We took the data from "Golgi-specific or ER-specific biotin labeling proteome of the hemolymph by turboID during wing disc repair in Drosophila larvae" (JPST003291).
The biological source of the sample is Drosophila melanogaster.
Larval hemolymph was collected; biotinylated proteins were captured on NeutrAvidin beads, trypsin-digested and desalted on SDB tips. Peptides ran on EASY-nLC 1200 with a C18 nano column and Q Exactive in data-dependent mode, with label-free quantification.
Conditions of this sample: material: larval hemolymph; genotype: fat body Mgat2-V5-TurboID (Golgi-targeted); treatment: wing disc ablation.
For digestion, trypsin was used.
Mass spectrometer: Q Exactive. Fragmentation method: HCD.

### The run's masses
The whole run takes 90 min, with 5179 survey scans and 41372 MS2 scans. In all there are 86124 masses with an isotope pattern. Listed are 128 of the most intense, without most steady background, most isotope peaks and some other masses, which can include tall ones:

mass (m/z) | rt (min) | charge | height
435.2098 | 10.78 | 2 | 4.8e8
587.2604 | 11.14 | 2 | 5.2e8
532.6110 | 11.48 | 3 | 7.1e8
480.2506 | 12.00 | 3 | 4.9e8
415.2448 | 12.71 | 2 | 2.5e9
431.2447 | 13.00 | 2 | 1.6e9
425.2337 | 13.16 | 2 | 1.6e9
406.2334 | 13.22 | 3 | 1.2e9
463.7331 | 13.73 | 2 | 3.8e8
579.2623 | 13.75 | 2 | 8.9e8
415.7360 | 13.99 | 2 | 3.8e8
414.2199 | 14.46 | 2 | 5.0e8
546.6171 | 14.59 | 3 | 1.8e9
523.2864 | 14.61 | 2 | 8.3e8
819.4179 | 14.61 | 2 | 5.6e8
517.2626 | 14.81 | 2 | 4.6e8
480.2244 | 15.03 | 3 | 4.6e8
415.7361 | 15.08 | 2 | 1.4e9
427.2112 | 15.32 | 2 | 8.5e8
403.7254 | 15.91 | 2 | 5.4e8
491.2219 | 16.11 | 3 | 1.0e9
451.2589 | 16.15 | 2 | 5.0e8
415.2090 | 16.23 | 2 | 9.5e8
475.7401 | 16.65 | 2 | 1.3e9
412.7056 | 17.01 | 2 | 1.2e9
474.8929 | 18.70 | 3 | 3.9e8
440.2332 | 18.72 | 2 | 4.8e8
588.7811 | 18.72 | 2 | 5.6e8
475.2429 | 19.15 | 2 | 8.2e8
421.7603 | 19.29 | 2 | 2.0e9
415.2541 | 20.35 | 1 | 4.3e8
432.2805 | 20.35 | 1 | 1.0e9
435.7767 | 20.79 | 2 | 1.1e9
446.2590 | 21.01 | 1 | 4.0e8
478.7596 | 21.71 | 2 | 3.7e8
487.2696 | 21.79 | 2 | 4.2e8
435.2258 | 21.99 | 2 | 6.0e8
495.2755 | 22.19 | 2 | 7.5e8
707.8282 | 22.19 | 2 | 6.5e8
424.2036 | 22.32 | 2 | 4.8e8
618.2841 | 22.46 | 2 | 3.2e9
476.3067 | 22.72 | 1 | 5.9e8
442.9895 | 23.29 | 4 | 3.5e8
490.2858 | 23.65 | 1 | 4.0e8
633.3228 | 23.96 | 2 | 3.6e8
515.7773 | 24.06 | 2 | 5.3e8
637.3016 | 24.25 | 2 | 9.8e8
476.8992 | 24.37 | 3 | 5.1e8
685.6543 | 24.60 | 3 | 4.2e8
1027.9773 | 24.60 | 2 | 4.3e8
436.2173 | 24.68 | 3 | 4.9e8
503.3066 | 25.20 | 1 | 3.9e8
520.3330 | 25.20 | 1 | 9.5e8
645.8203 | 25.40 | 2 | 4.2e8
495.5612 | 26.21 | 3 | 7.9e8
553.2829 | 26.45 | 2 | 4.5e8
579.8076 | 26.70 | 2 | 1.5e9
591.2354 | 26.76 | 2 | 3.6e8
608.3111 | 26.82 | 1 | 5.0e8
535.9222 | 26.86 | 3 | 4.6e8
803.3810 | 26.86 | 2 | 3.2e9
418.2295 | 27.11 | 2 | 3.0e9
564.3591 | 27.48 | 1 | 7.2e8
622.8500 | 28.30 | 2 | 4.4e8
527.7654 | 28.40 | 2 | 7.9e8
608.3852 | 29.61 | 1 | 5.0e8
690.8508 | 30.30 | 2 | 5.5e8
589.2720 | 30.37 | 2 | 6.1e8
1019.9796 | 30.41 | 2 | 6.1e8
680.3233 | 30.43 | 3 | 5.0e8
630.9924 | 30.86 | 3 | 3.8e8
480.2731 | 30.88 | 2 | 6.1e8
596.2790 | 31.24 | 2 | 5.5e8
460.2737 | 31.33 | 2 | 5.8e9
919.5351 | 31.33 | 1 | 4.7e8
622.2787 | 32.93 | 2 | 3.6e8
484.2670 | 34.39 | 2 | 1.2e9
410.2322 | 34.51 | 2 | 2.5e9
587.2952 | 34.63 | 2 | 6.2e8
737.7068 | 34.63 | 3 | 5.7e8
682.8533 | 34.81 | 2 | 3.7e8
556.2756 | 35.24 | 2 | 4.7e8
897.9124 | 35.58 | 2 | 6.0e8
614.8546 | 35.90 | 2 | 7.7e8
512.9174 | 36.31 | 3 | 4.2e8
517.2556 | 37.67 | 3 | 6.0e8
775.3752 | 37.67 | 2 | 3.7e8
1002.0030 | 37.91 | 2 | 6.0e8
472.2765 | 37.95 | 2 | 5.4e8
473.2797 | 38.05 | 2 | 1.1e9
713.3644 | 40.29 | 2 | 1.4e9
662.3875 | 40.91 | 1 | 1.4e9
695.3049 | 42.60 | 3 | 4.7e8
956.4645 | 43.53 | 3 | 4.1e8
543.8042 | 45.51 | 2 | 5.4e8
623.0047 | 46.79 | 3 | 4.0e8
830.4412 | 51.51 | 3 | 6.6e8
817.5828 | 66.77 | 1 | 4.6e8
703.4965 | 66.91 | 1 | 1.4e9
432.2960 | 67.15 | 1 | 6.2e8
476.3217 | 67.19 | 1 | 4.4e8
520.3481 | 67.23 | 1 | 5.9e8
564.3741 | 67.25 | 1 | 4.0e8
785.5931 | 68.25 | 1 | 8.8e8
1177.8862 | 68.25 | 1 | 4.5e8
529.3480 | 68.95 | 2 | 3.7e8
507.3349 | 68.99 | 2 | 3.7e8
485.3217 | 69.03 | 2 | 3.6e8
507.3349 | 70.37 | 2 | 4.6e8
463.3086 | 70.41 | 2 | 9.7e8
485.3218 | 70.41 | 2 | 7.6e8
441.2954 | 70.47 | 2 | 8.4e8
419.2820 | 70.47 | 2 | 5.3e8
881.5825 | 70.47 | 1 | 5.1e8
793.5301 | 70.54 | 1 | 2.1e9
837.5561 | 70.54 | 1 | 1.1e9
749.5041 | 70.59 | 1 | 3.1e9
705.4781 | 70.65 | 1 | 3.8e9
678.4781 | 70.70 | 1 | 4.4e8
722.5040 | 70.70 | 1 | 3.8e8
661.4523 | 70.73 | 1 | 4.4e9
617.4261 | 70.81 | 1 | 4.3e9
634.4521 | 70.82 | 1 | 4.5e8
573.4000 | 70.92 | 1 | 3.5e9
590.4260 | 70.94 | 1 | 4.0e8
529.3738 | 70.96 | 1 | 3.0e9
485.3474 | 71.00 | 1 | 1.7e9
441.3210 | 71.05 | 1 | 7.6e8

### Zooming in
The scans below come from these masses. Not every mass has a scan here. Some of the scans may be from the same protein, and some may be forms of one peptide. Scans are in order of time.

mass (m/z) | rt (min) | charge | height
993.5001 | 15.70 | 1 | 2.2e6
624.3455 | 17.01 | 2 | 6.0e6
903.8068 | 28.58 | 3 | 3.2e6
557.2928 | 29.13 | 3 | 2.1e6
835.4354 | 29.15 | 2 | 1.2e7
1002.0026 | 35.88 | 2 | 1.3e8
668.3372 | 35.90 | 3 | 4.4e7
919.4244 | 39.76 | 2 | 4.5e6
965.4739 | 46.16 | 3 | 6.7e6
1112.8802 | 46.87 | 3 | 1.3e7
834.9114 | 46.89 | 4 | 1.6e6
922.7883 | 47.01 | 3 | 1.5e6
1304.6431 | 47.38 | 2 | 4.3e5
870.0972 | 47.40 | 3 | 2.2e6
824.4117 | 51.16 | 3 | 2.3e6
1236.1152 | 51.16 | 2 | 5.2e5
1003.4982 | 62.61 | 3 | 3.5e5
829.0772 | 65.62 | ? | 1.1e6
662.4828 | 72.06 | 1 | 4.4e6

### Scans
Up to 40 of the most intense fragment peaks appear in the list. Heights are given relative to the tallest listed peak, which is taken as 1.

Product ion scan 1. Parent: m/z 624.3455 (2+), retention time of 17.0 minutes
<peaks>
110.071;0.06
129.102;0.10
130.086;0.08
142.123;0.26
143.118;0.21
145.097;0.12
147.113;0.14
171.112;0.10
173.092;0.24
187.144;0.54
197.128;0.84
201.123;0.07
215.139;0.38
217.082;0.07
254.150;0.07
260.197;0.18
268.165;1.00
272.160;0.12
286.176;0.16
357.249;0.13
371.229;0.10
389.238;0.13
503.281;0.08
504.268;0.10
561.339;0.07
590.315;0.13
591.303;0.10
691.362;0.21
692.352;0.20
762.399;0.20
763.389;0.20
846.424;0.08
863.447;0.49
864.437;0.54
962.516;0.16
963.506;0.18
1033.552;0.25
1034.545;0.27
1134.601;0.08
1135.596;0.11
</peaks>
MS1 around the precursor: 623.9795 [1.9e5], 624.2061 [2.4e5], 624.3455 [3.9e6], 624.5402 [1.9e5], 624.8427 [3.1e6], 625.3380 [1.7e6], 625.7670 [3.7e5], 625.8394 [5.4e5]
Peptide call: ITAVTATSNEIK
Reliability: very high
From: Avidin (AVD, P02701, Gallus gallus), a common contaminant
Labelled peaks: 129.102 -> y1-H2O | 130.086 -> y1-NH3 | 143.118 -> internal AV-CO | 145.097 -> internal TA-CO | 147.113 -> y1 | 171.112 -> internal AV | 173.092 -> internal TA | 187.144 -> a2 | 197.128 -> b2-H2O | 201.123 -> internal VT | 215.139 -> b2 | 254.150 -> internal TAV-H2O | 260.197 -> y2 | 268.165 -> b3-H2O | 272.160 -> internal TAV | 286.176 -> b3 | 371.229 -> y3-H2O | 389.238 -> y3 | 503.281 -> y4 | 590.315 -> y5 | 691.362 -> y6 | 762.399 -> y7 | 846.424 -> y8-NH3 | 863.447 -> y8 | 962.516 -> y9 | 1033.552 -> y10 | 1134.601 -> y11 | 1135.596 -> y11 13C

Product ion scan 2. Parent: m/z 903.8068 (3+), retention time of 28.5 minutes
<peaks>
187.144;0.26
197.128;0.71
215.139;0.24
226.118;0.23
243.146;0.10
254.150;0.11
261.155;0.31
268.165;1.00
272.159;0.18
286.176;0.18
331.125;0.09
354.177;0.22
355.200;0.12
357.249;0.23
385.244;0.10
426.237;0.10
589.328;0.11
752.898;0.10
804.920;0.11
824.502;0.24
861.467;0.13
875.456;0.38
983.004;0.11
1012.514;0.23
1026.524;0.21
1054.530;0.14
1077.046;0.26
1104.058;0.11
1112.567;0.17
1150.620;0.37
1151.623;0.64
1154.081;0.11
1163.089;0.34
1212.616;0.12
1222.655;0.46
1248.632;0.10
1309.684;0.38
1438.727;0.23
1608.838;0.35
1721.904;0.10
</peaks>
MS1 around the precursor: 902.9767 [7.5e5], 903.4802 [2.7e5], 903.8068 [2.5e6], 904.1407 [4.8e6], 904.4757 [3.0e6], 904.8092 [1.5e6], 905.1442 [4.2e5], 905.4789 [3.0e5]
Compared with scan 1, this peptide measures about 1461.72 Da heavier. The peaks in common include that scan's b2 and b3. Shifted by that mass: scan 1's y1 to 1608.838 (y14 here), y2 to 1721.904 (y15 here).
Peptide call: ITAVTATSNEIK(+42.01)ESPLHGTQNTINK
Reliability: very high
From: Avidin (AVD, P02701, Gallus gallus), a common contaminant
Labelled peaks: 187.144 -> a2 | 197.128 -> b2-H2O | 215.139 -> b2 | 243.146 -> y2-H2O | 254.150 -> internal TAV-H2O | 261.155 -> y2 | 268.165 -> b3-H2O | 272.159 -> internal TAV | 286.176 -> b3 | 331.125 -> internal SNE | 357.249 -> a4 | 385.244 -> b4 | 589.328 -> y5 | 804.920 -> y14²⁺ | 861.467 -> y15²⁺ | 875.456 -> y8 | 983.004 -> y17²⁺ | 1012.514 -> y9 | 1026.524 -> y18²⁺ | 1077.046 -> y19²⁺ | 1104.058 -> y20-NH3²⁺ | 1112.567 -> y20²⁺ | 1154.081 -> y21-H2O²⁺ | 1163.089 -> y21²⁺ | 1212.616 -> y22²⁺ | 1222.655 -> y11 | 1309.684 -> y12 | 1438.727 -> y13 | 1608.838 -> y14 | 1721.904 -> y15

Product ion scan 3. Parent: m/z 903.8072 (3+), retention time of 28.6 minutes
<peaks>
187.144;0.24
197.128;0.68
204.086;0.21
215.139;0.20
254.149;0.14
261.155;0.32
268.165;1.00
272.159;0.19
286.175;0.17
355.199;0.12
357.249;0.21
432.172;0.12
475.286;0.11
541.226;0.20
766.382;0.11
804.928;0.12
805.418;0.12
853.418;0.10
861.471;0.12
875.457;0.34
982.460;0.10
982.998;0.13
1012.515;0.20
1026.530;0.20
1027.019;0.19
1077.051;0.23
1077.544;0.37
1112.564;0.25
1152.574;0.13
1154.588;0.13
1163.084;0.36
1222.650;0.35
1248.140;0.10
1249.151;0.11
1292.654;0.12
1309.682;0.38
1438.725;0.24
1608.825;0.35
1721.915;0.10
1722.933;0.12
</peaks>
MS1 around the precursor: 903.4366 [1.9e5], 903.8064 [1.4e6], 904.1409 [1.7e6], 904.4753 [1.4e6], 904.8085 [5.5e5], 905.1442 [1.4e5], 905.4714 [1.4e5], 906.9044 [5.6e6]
The same precursor as scan 2 and at about the same time. The peaks in common include that scan's y14, y14²⁺, y15, y17²⁺, y18²⁺, y19²⁺, y20²⁺ and y21²⁺.
Peptide call: ITAVTATSNEIK(+42.01)ESPLHGTQNTINK
Reliability: very high
From: Avidin (AVD, P02701, Gallus gallus), a common contaminant
Labelled peaks: 187.144 -> a2 | 197.128 -> b2-H2O | 215.139 -> b2 | 254.149 -> internal TAV-H2O | 261.155 -> y2 | 268.165 -> b3-H2O | 272.159 -> internal TAV | 286.175 -> b3 | 432.172 -> internal TSNE | 475.286 -> y4 | 804.928 -> y14²⁺ | 875.457 -> y8 | 982.998 -> y17²⁺ | 1012.515 -> y9 | 1026.530 -> y18²⁺ | 1077.051 -> y19²⁺ | 1077.544 -> y19²⁺ 13C | 1112.564 -> y20²⁺ | 1163.084 -> y21²⁺ | 1222.650 -> y11 | 1248.140 -> y23²⁺ | 1292.654 -> y12-NH3 | 1309.682 -> y12 | 1438.725 -> y13 | 1608.825 -> y14 | 1721.915 -> y15 | 1722.933 -> y15 13C

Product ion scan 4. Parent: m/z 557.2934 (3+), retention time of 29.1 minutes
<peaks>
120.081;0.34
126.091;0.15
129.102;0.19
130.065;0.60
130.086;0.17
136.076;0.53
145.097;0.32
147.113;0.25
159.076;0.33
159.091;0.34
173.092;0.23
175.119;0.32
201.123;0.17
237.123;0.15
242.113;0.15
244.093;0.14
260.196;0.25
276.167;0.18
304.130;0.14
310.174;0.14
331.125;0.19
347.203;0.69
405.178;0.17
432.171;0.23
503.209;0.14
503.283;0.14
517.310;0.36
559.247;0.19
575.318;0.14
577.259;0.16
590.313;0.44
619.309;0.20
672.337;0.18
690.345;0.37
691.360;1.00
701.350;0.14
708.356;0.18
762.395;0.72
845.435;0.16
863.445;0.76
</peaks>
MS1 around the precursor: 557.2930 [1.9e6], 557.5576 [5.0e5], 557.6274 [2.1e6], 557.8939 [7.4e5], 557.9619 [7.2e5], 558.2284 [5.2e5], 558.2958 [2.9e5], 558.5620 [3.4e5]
Against scan 1, this peptide measures about 422.18 Da heavier. Recurring here: that scan's y1, y2, y4, y5, y6, y7 and y8. Shifted by that mass: scan 1's b3 to 708.356 (b7 here).
Peptide call: TGTYITAVTATSNEIK
Reliability: very high
From: Avidin (AVD, P02701, Gallus gallus), a common contaminant
Labelled peaks: 129.102 -> y1-H2O | 130.086 -> y1-NH3 | 136.076 -> Y immonium | 145.097 -> internal TA-CO | 147.113 -> y1 | 159.076 -> b2 | 173.092 -> internal TA | 201.123 -> internal VT | 242.113 -> b3-H2O | 244.093 -> internal NE | 260.196 -> y2 | 331.125 -> internal SNE | 405.178 -> b4-H2O | 432.171 -> internal TSNE | 503.283 -> y4 | 590.313 -> y5 | 619.309 -> b6-H2O | 690.345 -> b7-H2O | 691.360 -> y6 | 708.356 -> b7 | 762.395 -> y7 | 845.435 -> y8-H2O | 863.445 -> y8

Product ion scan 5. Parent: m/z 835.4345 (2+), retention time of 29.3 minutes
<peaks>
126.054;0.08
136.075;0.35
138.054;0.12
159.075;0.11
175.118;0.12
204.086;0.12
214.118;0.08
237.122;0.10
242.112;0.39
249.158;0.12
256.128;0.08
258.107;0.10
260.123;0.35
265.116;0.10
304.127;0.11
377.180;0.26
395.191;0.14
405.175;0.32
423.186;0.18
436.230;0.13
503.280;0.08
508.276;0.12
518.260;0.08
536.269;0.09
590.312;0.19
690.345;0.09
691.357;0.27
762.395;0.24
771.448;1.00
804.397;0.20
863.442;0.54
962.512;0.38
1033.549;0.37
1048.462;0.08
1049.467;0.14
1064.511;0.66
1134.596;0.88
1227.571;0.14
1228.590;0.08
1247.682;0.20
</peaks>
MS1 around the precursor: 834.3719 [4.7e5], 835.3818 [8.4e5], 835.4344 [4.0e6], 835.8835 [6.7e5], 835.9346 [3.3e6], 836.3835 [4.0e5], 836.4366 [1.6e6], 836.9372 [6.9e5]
Same neutral mass as scan 4, in a different charge state and at about the same time. The peaks in common include scan 4's b2, y4, y5, y6, y7 and y8.
Peptide call: TGTYITAVTATSNEIK
Reliability: very high
From: Avidin (AVD, P02701, Gallus gallus), a common contaminant
Labelled peaks: 136.075 -> Y immonium | 159.075 -> b2 | 237.122 -> internal TY-CO | 242.112 -> b3-H2O | 260.123 -> b3 | 265.116 -> internal TY | 395.191 -> a4 | 405.175 -> b4-H2O | 423.186 -> b4 | 503.280 -> y4 | 508.276 -> y10-H2O²⁺ | 518.260 -> b5-H2O | 536.269 -> b5 | 590.312 -> y5 | 690.345 -> b7-H2O | 691.357 -> y6 | 762.395 -> y7 | 863.442 -> y8 | 962.512 -> y9 | 1033.549 -> y10 | 1134.596 -> y11 | 1247.682 -> y12

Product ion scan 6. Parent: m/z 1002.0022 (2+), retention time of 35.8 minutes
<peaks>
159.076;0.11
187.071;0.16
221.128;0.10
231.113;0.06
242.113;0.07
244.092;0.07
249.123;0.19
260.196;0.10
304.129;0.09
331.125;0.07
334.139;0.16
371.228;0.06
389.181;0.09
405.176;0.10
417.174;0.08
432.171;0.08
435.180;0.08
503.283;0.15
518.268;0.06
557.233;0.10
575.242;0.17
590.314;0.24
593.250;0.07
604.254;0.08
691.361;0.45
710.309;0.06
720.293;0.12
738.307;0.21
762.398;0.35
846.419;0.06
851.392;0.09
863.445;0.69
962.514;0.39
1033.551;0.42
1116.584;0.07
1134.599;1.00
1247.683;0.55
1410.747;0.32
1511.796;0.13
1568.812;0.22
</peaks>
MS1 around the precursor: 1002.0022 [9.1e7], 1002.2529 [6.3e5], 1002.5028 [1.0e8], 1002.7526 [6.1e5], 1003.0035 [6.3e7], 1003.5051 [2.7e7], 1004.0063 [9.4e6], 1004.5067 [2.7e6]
Compared with scan 4, the neutral mass is about 333.13 Da heavier. The peaks in common include that scan's y2, y4, y5, y6, y7 and y8.
Peptide call: GEFTGTYITAVTATSNEIK
Reliability: very high
From: Avidin (AVD, P02701, Gallus gallus), a common contaminant
Labelled peaks: 159.076 -> a2 | 187.071 -> b2 | 221.128 -> internal FT-CO | 231.113 -> internal FT-H2O | 244.092 -> internal NE | 249.123 -> internal FT | 260.196 -> y2 | 331.125 -> internal SNE | 334.139 -> b3 | 371.228 -> y3-H2O | 417.174 -> b4-H2O | 432.171 -> internal TSNE | 503.283 -> y4 | 575.242 -> b6-H2O | 590.314 -> y5 | 593.250 -> b6 | 691.361 -> y6 | 738.307 -> b7-H2O | 762.398 -> y7 | 846.419 -> y8-NH3 | 851.392 -> b8-H2O | 863.445 -> y8 | 962.514 -> y9 | 1033.551 -> y10 | 1116.584 -> y11-H2O | 1134.599 -> y11 | 1247.683 -> y12 | 1410.747 -> y13 | 1511.796 -> y14 | 1568.812 -> y15

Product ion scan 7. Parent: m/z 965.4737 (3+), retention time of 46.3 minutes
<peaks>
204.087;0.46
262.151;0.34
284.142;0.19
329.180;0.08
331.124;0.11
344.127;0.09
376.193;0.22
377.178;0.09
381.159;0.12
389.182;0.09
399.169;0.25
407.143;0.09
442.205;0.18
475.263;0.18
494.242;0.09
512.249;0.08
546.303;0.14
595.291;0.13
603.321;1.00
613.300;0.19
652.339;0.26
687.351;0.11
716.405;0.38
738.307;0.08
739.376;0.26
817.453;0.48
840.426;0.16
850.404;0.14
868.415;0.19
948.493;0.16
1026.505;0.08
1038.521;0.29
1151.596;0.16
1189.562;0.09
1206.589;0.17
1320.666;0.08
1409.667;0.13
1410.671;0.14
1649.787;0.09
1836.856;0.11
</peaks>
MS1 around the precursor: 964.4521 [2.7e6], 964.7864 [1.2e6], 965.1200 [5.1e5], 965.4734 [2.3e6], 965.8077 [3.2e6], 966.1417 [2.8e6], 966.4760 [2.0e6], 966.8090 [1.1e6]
Peptide call: GEFTGTYITAVTATSNEIK(+42.01)ESPLHGTQ
Reliability: low
From: Avidin (AVD, P02701, Gallus gallus), a common contaminant, if the peptide is right
Labelled peaks: 331.124 -> internal SNE | 442.205 -> y4 | 652.339 -> y6 | 738.307 -> b7-H2O | 739.376 -> y7 | 850.404 -> y8-H2O | 868.415 -> y8 | 1038.521 -> y9 | 1151.596 -> y10 | 1410.671 -> y26-NH3²⁺

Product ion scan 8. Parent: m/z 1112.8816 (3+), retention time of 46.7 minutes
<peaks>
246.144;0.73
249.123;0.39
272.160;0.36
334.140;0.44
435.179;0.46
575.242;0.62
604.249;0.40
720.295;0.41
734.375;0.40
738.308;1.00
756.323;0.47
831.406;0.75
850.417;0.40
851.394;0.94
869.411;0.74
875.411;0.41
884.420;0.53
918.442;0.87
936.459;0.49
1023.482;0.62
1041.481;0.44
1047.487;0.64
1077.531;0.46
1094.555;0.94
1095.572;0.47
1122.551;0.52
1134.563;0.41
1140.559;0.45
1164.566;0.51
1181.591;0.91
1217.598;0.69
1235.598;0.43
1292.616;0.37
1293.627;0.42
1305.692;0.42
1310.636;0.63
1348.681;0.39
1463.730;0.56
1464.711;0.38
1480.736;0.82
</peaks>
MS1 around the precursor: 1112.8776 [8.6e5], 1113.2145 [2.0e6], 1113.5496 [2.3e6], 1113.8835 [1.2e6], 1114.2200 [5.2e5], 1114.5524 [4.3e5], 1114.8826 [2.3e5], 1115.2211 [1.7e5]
Peptide call: GEFTGTYITAVTATSNEIK(+42.01)ESPLHGTQNTIN
Reliability: high
From: Avidin (AVD, P02701, Gallus gallus), a common contaminant
Labelled peaks: 246.144 -> y2 | 249.123 -> internal FT | 272.160 -> internal TAV | 334.140 -> b3 | 435.179 -> b4 | 575.242 -> b6-H2O | 738.308 -> b7-H2O | 756.323 -> b7 | 851.394 -> b8-H2O | 869.411 -> b8 | 884.420 -> y8 | 1023.482 -> b10-H2O | 1041.481 -> b10 | 1077.531 -> y10-NH3 | 1094.555 -> y10 | 1122.551 -> b11-H2O | 1140.559 -> b11 | 1164.566 -> y11-NH3 | 1181.591 -> y11 | 1292.616 -> y12-H2O | 1293.627 -> y12-NH3 | 1310.636 -> y12 | 1463.730 -> y13-NH3 | 1480.736 -> y13

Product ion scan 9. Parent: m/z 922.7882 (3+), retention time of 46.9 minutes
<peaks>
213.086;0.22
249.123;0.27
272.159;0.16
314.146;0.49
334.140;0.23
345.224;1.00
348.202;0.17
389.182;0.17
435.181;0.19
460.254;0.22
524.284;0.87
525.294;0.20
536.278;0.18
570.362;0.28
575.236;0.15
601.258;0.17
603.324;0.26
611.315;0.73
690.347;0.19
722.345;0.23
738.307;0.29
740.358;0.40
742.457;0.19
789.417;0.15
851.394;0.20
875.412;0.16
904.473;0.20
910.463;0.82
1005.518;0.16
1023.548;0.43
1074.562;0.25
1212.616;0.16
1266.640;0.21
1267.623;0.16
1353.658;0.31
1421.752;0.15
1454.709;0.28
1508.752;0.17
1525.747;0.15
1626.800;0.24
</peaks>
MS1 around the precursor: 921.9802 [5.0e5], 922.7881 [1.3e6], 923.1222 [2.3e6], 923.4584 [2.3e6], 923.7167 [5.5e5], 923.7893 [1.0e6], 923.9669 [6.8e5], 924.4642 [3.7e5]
Relative to scan 8, this peptide measures about 570.28 Da lighter. Recurring here: scan 8's b3. Shifted by that mass: scan 8's y8 to 314.146 (y3 here), y10 to 524.284 (y5 here), y11 to 611.315 (y6 here), y12 to 740.358 (y7 here), y13 to 910.463 (y8 here).
Peptide call: GEFTGTYITAVTATSNEIK(+42.01)ESPLHGT
Reliability: very high
From: Avidin (AVD, P02701, Gallus gallus), a common contaminant
Labelled peaks: 249.123 -> internal FT | 272.159 -> internal TAV | 314.146 -> y3 | 334.140 -> b3 | 348.202 -> internal PLH | 524.284 -> y5 | 611.315 -> y6 | 722.345 -> y7-H2O | 738.307 -> b7-H2O | 740.358 -> y7 | 851.394 -> b8-H2O | 910.463 -> y8 | 1023.548 -> y9 | 1266.640 -> y11 | 1353.658 -> y12 | 1454.709 -> y13 | 1525.747 -> y14 | 1626.800 -> y15

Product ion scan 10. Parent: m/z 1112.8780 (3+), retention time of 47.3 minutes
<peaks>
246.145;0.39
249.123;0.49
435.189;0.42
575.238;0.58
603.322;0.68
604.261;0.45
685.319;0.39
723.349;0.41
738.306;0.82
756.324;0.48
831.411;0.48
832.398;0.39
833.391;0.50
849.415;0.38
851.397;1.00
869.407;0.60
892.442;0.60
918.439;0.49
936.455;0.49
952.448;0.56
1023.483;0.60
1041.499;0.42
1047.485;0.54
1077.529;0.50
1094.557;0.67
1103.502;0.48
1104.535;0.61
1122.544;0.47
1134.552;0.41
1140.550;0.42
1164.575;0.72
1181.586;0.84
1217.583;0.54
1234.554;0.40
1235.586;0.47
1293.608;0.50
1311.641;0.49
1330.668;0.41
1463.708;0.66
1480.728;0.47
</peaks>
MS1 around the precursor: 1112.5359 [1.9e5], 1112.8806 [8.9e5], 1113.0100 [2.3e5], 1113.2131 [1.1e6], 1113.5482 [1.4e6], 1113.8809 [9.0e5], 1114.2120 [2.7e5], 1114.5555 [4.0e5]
Same precursor as scan 8. Shared peaks include scan 8's b7, b8, b10, b11, y2, y10, y11 and y13.
Peptide call: GEFTGTYITAVTATSNEIK(+42.01)ESPLHGTQNTIN
Reliability: high
From: Avidin (AVD, P02701, Gallus gallus), a common contaminant
Labelled peaks: 246.145 -> y2 | 249.123 -> internal FT | 435.189 -> b4 | 575.238 -> b6-H2O | 738.306 -> b7-H2O | 756.324 -> b7 | 851.397 -> b8-H2O | 869.407 -> b8 | 952.448 -> b9-H2O | 1023.483 -> b10-H2O | 1041.499 -> b10 | 1077.529 -> y10-NH3 | 1094.557 -> y10 | 1122.544 -> b11-H2O | 1140.550 -> b11 | 1164.575 -> y11-NH3 | 1181.586 -> y11 | 1293.608 -> y12-NH3 | 1463.708 -> y13-NH3 | 1480.728 -> y13

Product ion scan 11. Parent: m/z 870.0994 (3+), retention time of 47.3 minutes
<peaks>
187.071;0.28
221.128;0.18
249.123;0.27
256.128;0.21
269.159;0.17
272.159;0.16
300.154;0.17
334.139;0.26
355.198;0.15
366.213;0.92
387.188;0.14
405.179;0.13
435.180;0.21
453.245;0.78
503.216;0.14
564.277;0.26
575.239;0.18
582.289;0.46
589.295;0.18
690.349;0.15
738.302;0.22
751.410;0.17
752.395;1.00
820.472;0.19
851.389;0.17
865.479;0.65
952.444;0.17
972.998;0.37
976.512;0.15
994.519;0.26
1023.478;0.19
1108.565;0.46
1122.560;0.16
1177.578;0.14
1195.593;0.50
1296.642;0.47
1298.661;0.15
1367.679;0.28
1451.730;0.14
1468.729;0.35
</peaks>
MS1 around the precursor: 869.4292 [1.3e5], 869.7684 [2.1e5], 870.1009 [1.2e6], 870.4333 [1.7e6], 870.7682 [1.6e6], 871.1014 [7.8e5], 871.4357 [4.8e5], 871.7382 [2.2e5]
Compared with scan 9, this peptide measures about 158.07 Da lighter. Shared peaks include that scan's b3. Shifted by that mass: that scan's y5 to 366.213 (y3 here), y6 to 453.245 (y4 here), y7 to 582.289 (y5 here), y8 to 752.395 (y6 here), y9 to 865.479 (y7 here).
Peptide call: GEFTGTYITAVTATSNEIK(+42.01)ESPLH
Reliability: very high
From: Avidin (AVD, P02701, Gallus gallus), a common contaminant
Labelled peaks: 187.071 -> b2 | 221.128 -> internal FT-CO | 249.123 -> internal FT | 269.159 -> y2 | 272.159 -> internal TAV | 300.154 -> internal K(+42.01)E | 334.139 -> b3 | 366.213 -> y3 | 387.188 -> internal K(+42.01)ES | 453.245 -> y4 | 564.277 -> y5-H2O | 582.289 -> y5 | 589.295 -> y10-H2O²⁺ | 738.302 -> b7-H2O | 752.395 -> y6 | 851.389 -> b8-H2O | 865.479 -> y7 | 952.444 -> b9-H2O | 976.512 -> y8-H2O | 994.519 -> y8 | 1023.478 -> b10-H2O | 1108.565 -> y9 | 1177.578 -> y10-H2O | 1195.593 -> y10 | 1296.642 -> y11 | 1367.679 -> y12 | 1468.729 -> y13

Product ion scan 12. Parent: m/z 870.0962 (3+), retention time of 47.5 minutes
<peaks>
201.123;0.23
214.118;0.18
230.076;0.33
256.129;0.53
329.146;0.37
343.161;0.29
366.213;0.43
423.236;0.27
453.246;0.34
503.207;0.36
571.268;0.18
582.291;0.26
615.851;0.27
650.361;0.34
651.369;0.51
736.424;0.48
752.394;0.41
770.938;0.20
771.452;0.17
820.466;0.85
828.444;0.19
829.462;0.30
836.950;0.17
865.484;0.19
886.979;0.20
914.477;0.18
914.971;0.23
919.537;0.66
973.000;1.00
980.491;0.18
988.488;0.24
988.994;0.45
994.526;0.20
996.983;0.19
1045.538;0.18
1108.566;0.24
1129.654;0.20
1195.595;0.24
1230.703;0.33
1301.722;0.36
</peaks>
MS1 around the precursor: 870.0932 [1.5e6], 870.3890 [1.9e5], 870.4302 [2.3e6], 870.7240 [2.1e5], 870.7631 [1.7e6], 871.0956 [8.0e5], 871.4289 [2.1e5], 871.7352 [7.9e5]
The same precursor as scan 11 and at about the same time. Shared peaks include that scan's y3, y4, y5, y6, y7, y8, y9 and y10.
Peptide call: GEFTGTYITAVTATSNEIK(+42.01)ESPLH
Reliability: high
From: Avidin (AVD, P02701, Gallus gallus), a common contaminant
Labelled peaks: 366.213 -> y3 | 453.246 -> y4 | 582.291 -> y5 | 752.394 -> y6 | 865.484 -> y7 | 994.526 -> y8 | 1108.566 -> y9 | 1195.595 -> y10

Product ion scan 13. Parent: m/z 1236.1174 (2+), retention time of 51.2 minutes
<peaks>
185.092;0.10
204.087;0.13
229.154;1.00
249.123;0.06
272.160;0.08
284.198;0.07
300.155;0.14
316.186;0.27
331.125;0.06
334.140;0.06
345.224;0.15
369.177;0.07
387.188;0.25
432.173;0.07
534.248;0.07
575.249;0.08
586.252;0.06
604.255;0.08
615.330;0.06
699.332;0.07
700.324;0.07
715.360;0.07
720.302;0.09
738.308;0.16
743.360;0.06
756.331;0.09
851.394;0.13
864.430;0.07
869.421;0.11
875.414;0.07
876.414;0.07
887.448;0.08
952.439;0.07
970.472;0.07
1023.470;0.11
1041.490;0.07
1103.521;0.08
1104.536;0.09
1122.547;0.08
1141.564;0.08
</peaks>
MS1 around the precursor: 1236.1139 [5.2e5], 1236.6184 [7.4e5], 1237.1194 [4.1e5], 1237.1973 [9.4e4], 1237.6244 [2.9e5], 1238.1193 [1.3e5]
Compared with scan 11, the neutral mass is about 137.06 Da lighter. Shared peaks include that scan's b3. Shifted by that mass: that scan's y3 to 229.154 (y2 here), y4 to 316.186 (y3 here), y6 to 615.330 (y5 here).
Peptide call: GEFTGTYITAVTATSNEIK(+42.01)ESPL
Reliability: high
From: Avidin (AVD, P02701, Gallus gallus), a common contaminant
Labelled peaks: 185.092 -> internal SP | 229.154 -> y2 | 249.123 -> internal FT | 272.160 -> internal TAV | 284.198 -> internal IK(+42.01) | 300.155 -> internal K(+42.01)E | 316.186 -> y3 | 331.125 -> internal SNE | 334.140 -> b3 | 369.177 -> internal K(+42.01)ES-H2O | 387.188 -> internal K(+42.01)ES | 432.173 -> internal TSNE | 575.249 -> b6-H2O | 615.330 -> y5 | 738.308 -> b7-H2O | 756.331 -> b7 | 851.394 -> b8-H2O | 869.421 -> b8 | 952.439 -> b9-H2O | 1023.470 -> b10-H2O | 1041.490 -> b10 | 1122.547 -> b11-H2O | 1141.564 -> y10-H2O

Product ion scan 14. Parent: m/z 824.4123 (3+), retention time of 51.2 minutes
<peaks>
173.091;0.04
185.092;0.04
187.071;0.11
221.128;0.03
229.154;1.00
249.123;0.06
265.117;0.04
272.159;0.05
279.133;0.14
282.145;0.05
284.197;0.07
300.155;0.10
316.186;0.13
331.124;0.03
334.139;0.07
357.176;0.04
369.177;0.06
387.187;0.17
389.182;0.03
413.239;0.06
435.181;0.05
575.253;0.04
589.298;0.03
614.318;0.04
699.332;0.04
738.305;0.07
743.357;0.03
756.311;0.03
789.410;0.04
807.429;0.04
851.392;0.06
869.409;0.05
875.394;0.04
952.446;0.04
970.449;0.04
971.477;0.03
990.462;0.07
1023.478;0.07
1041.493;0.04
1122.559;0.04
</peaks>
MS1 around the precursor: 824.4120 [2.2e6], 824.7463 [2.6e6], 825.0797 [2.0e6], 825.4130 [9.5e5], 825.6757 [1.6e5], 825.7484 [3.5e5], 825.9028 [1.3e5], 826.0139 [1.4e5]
The same neutral mass as scan 13, in a different charge state and at about the same time. Recurring here: scan 13's b3, b8, b10, y2 and y3.
Peptide call: GEFTGTYITAVTATSNEIK(+42.01)ESPL
Reliability: high
From: Avidin (AVD, P02701, Gallus gallus), a common contaminant
Labelled peaks: 173.091 -> internal TA | 185.092 -> internal SP | 187.071 -> b2 | 221.128 -> internal FT-CO | 229.154 -> y2 | 249.123 -> internal FT | 265.117 -> internal TY | 272.159 -> internal TAV | 282.145 -> internal K(+42.01)E-H2O | 284.197 -> internal IK(+42.01) | 300.155 -> internal K(+42.01)E | 316.186 -> y3 | 331.124 -> internal SNE | 334.139 -> b3 | 357.176 -> internal NEI | 369.177 -> internal K(+42.01)ES-H2O | 387.187 -> internal K(+42.01)ES | 413.239 -> internal EIK(+42.01) | 738.305 -> b7-H2O | 756.311 -> b7 | 851.392 -> b8-H2O | 869.409 -> b8 | 952.446 -> b9-H2O | 970.449 -> b9 | 1023.478 -> b10-H2O | 1041.493 -> b10

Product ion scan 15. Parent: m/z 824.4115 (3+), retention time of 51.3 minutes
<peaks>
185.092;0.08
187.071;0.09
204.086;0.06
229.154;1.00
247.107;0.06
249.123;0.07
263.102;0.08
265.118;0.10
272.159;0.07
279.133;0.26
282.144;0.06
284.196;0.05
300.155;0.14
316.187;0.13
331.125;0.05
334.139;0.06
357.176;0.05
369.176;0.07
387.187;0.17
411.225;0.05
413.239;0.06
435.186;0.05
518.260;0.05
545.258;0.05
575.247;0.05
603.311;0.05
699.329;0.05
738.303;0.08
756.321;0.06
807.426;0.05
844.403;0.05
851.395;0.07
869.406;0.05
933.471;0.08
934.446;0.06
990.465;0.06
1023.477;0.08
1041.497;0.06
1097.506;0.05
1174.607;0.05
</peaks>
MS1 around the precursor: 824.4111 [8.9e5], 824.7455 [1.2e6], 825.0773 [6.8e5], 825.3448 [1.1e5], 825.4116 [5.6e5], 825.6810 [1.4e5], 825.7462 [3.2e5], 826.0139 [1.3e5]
The same precursor as scan 14 and at about the same time. Recurring here: that scan's b2, b3, b7, b8, b10, y2 and y3.
Peptide call: GEFTGTYITAVTATSNEIK(+42.01)ESPL
Reliability: high
From: Avidin (AVD, P02701, Gallus gallus), a common contaminant
Labelled peaks: 185.092 -> internal SP | 187.071 -> b2 | 229.154 -> y2 | 247.107 -> internal TY-H2O | 249.123 -> internal FT | 265.118 -> internal TY | 272.159 -> internal TAV | 282.144 -> internal K(+42.01)E-H2O | 284.196 -> internal IK(+42.01) | 300.155 -> internal K(+42.01)E | 316.187 -> y3 | 331.125 -> internal SNE | 334.139 -> b3 | 357.176 -> internal NEI | 369.176 -> internal K(+42.01)ES-H2O | 387.187 -> internal K(+42.01)ES | 413.239 -> internal EIK(+42.01) | 435.186 -> b4 | 575.247 -> b6-H2O | 738.303 -> b7-H2O | 756.321 -> b7 | 851.395 -> b8-H2O | 869.406 -> b8 | 1023.477 -> b10-H2O | 1041.497 -> b10

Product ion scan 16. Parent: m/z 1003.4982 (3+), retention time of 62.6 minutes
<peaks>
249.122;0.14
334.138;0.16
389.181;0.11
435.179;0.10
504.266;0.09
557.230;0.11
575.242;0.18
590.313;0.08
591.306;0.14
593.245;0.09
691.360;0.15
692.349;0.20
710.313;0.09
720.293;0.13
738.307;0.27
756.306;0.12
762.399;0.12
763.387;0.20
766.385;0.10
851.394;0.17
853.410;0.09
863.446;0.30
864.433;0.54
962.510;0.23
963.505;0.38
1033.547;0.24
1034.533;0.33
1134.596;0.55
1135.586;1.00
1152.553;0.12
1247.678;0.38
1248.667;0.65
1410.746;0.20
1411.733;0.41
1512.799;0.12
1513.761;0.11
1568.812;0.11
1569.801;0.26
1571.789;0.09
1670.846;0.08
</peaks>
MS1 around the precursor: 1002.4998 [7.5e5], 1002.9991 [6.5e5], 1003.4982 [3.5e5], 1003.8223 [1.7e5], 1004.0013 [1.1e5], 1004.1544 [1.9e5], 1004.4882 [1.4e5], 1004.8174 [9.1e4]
Compared with scan 8, the neutral mass is about 328.15 Da lighter. Shared peaks include that scan's b3, b4 and b7.
Peptide call: GEFTGTYITAVTATSNEIK(+42.01)ESPLHGTQN
Reliability: high
From: Avidin (AVD, P02701, Gallus gallus), a common contaminant
Labelled peaks: 334.138 -> b3 | 435.179 -> b4 | 575.242 -> b6-H2O | 593.245 -> b6 | 738.307 -> b7-H2O | 756.306 -> b7 | 766.385 -> y7 | 851.394 -> b8-H2O | 853.410 -> y8 | 1152.553 -> y10

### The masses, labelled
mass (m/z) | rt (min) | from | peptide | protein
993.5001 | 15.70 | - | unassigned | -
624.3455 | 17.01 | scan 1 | ITAVTATSNEIK | AVD of Gallus gallus, a contaminant
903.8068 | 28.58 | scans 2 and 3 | ITAVTATSNEIK(+42.01)ESPLHGTQNTINK | AVD of Gallus gallus, a contaminant
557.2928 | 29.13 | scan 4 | TGTYITAVTATSNEIK | AVD of Gallus gallus, a contaminant
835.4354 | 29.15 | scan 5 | TGTYITAVTATSNEIK | AVD of Gallus gallus, a contaminant
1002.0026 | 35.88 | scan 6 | GEFTGTYITAVTATSNEIK | AVD of Gallus gallus, a contaminant
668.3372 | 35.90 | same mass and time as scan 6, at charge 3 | GEFTGTYITAVTATSNEIK | AVD of Gallus gallus, a contaminant
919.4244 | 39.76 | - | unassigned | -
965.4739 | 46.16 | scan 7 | GEFTGTYITAVTATSNEIK(+42.01)ESPLHGTQ (uncertain) | AVD of Gallus gallus, a contaminant, if the peptide is right
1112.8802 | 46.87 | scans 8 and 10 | GEFTGTYITAVTATSNEIK(+42.01)ESPLHGTQNTIN | AVD of Gallus gallus, a contaminant
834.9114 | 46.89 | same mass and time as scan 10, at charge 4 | GEFTGTYITAVTATSNEIK(+42.01)ESPLHGTQNTIN | AVD of Gallus gallus, a contaminant
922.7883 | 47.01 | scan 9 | GEFTGTYITAVTATSNEIK(+42.01)ESPLHGT | AVD of Gallus gallus, a contaminant
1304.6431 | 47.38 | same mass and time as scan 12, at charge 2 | GEFTGTYITAVTATSNEIK(+42.01)ESPLH | AVD of Gallus gallus, a contaminant
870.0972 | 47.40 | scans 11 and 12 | GEFTGTYITAVTATSNEIK(+42.01)ESPLH | AVD of Gallus gallus, a contaminant
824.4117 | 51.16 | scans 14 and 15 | GEFTGTYITAVTATSNEIK(+42.01)ESPL | AVD of Gallus gallus, a contaminant
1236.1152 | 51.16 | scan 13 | GEFTGTYITAVTATSNEIK(+42.01)ESPL | AVD of Gallus gallus, a contaminant
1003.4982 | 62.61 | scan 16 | GEFTGTYITAVTATSNEIK(+42.01)ESPLHGTQN | AVD of Gallus gallus, a contaminant
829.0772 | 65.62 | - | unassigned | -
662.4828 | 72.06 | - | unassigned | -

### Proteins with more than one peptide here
- Scans 1, 2, 3, 4, 5, 6, 8, 9, 10, 11, 12, 13, 14, 15 and 16: 9 peptides of Avidin (AVD, P02701, Gallus gallus), a common contaminant. These scans cover residues 51-82 of its 152 residues. Scan 7 may belong here too.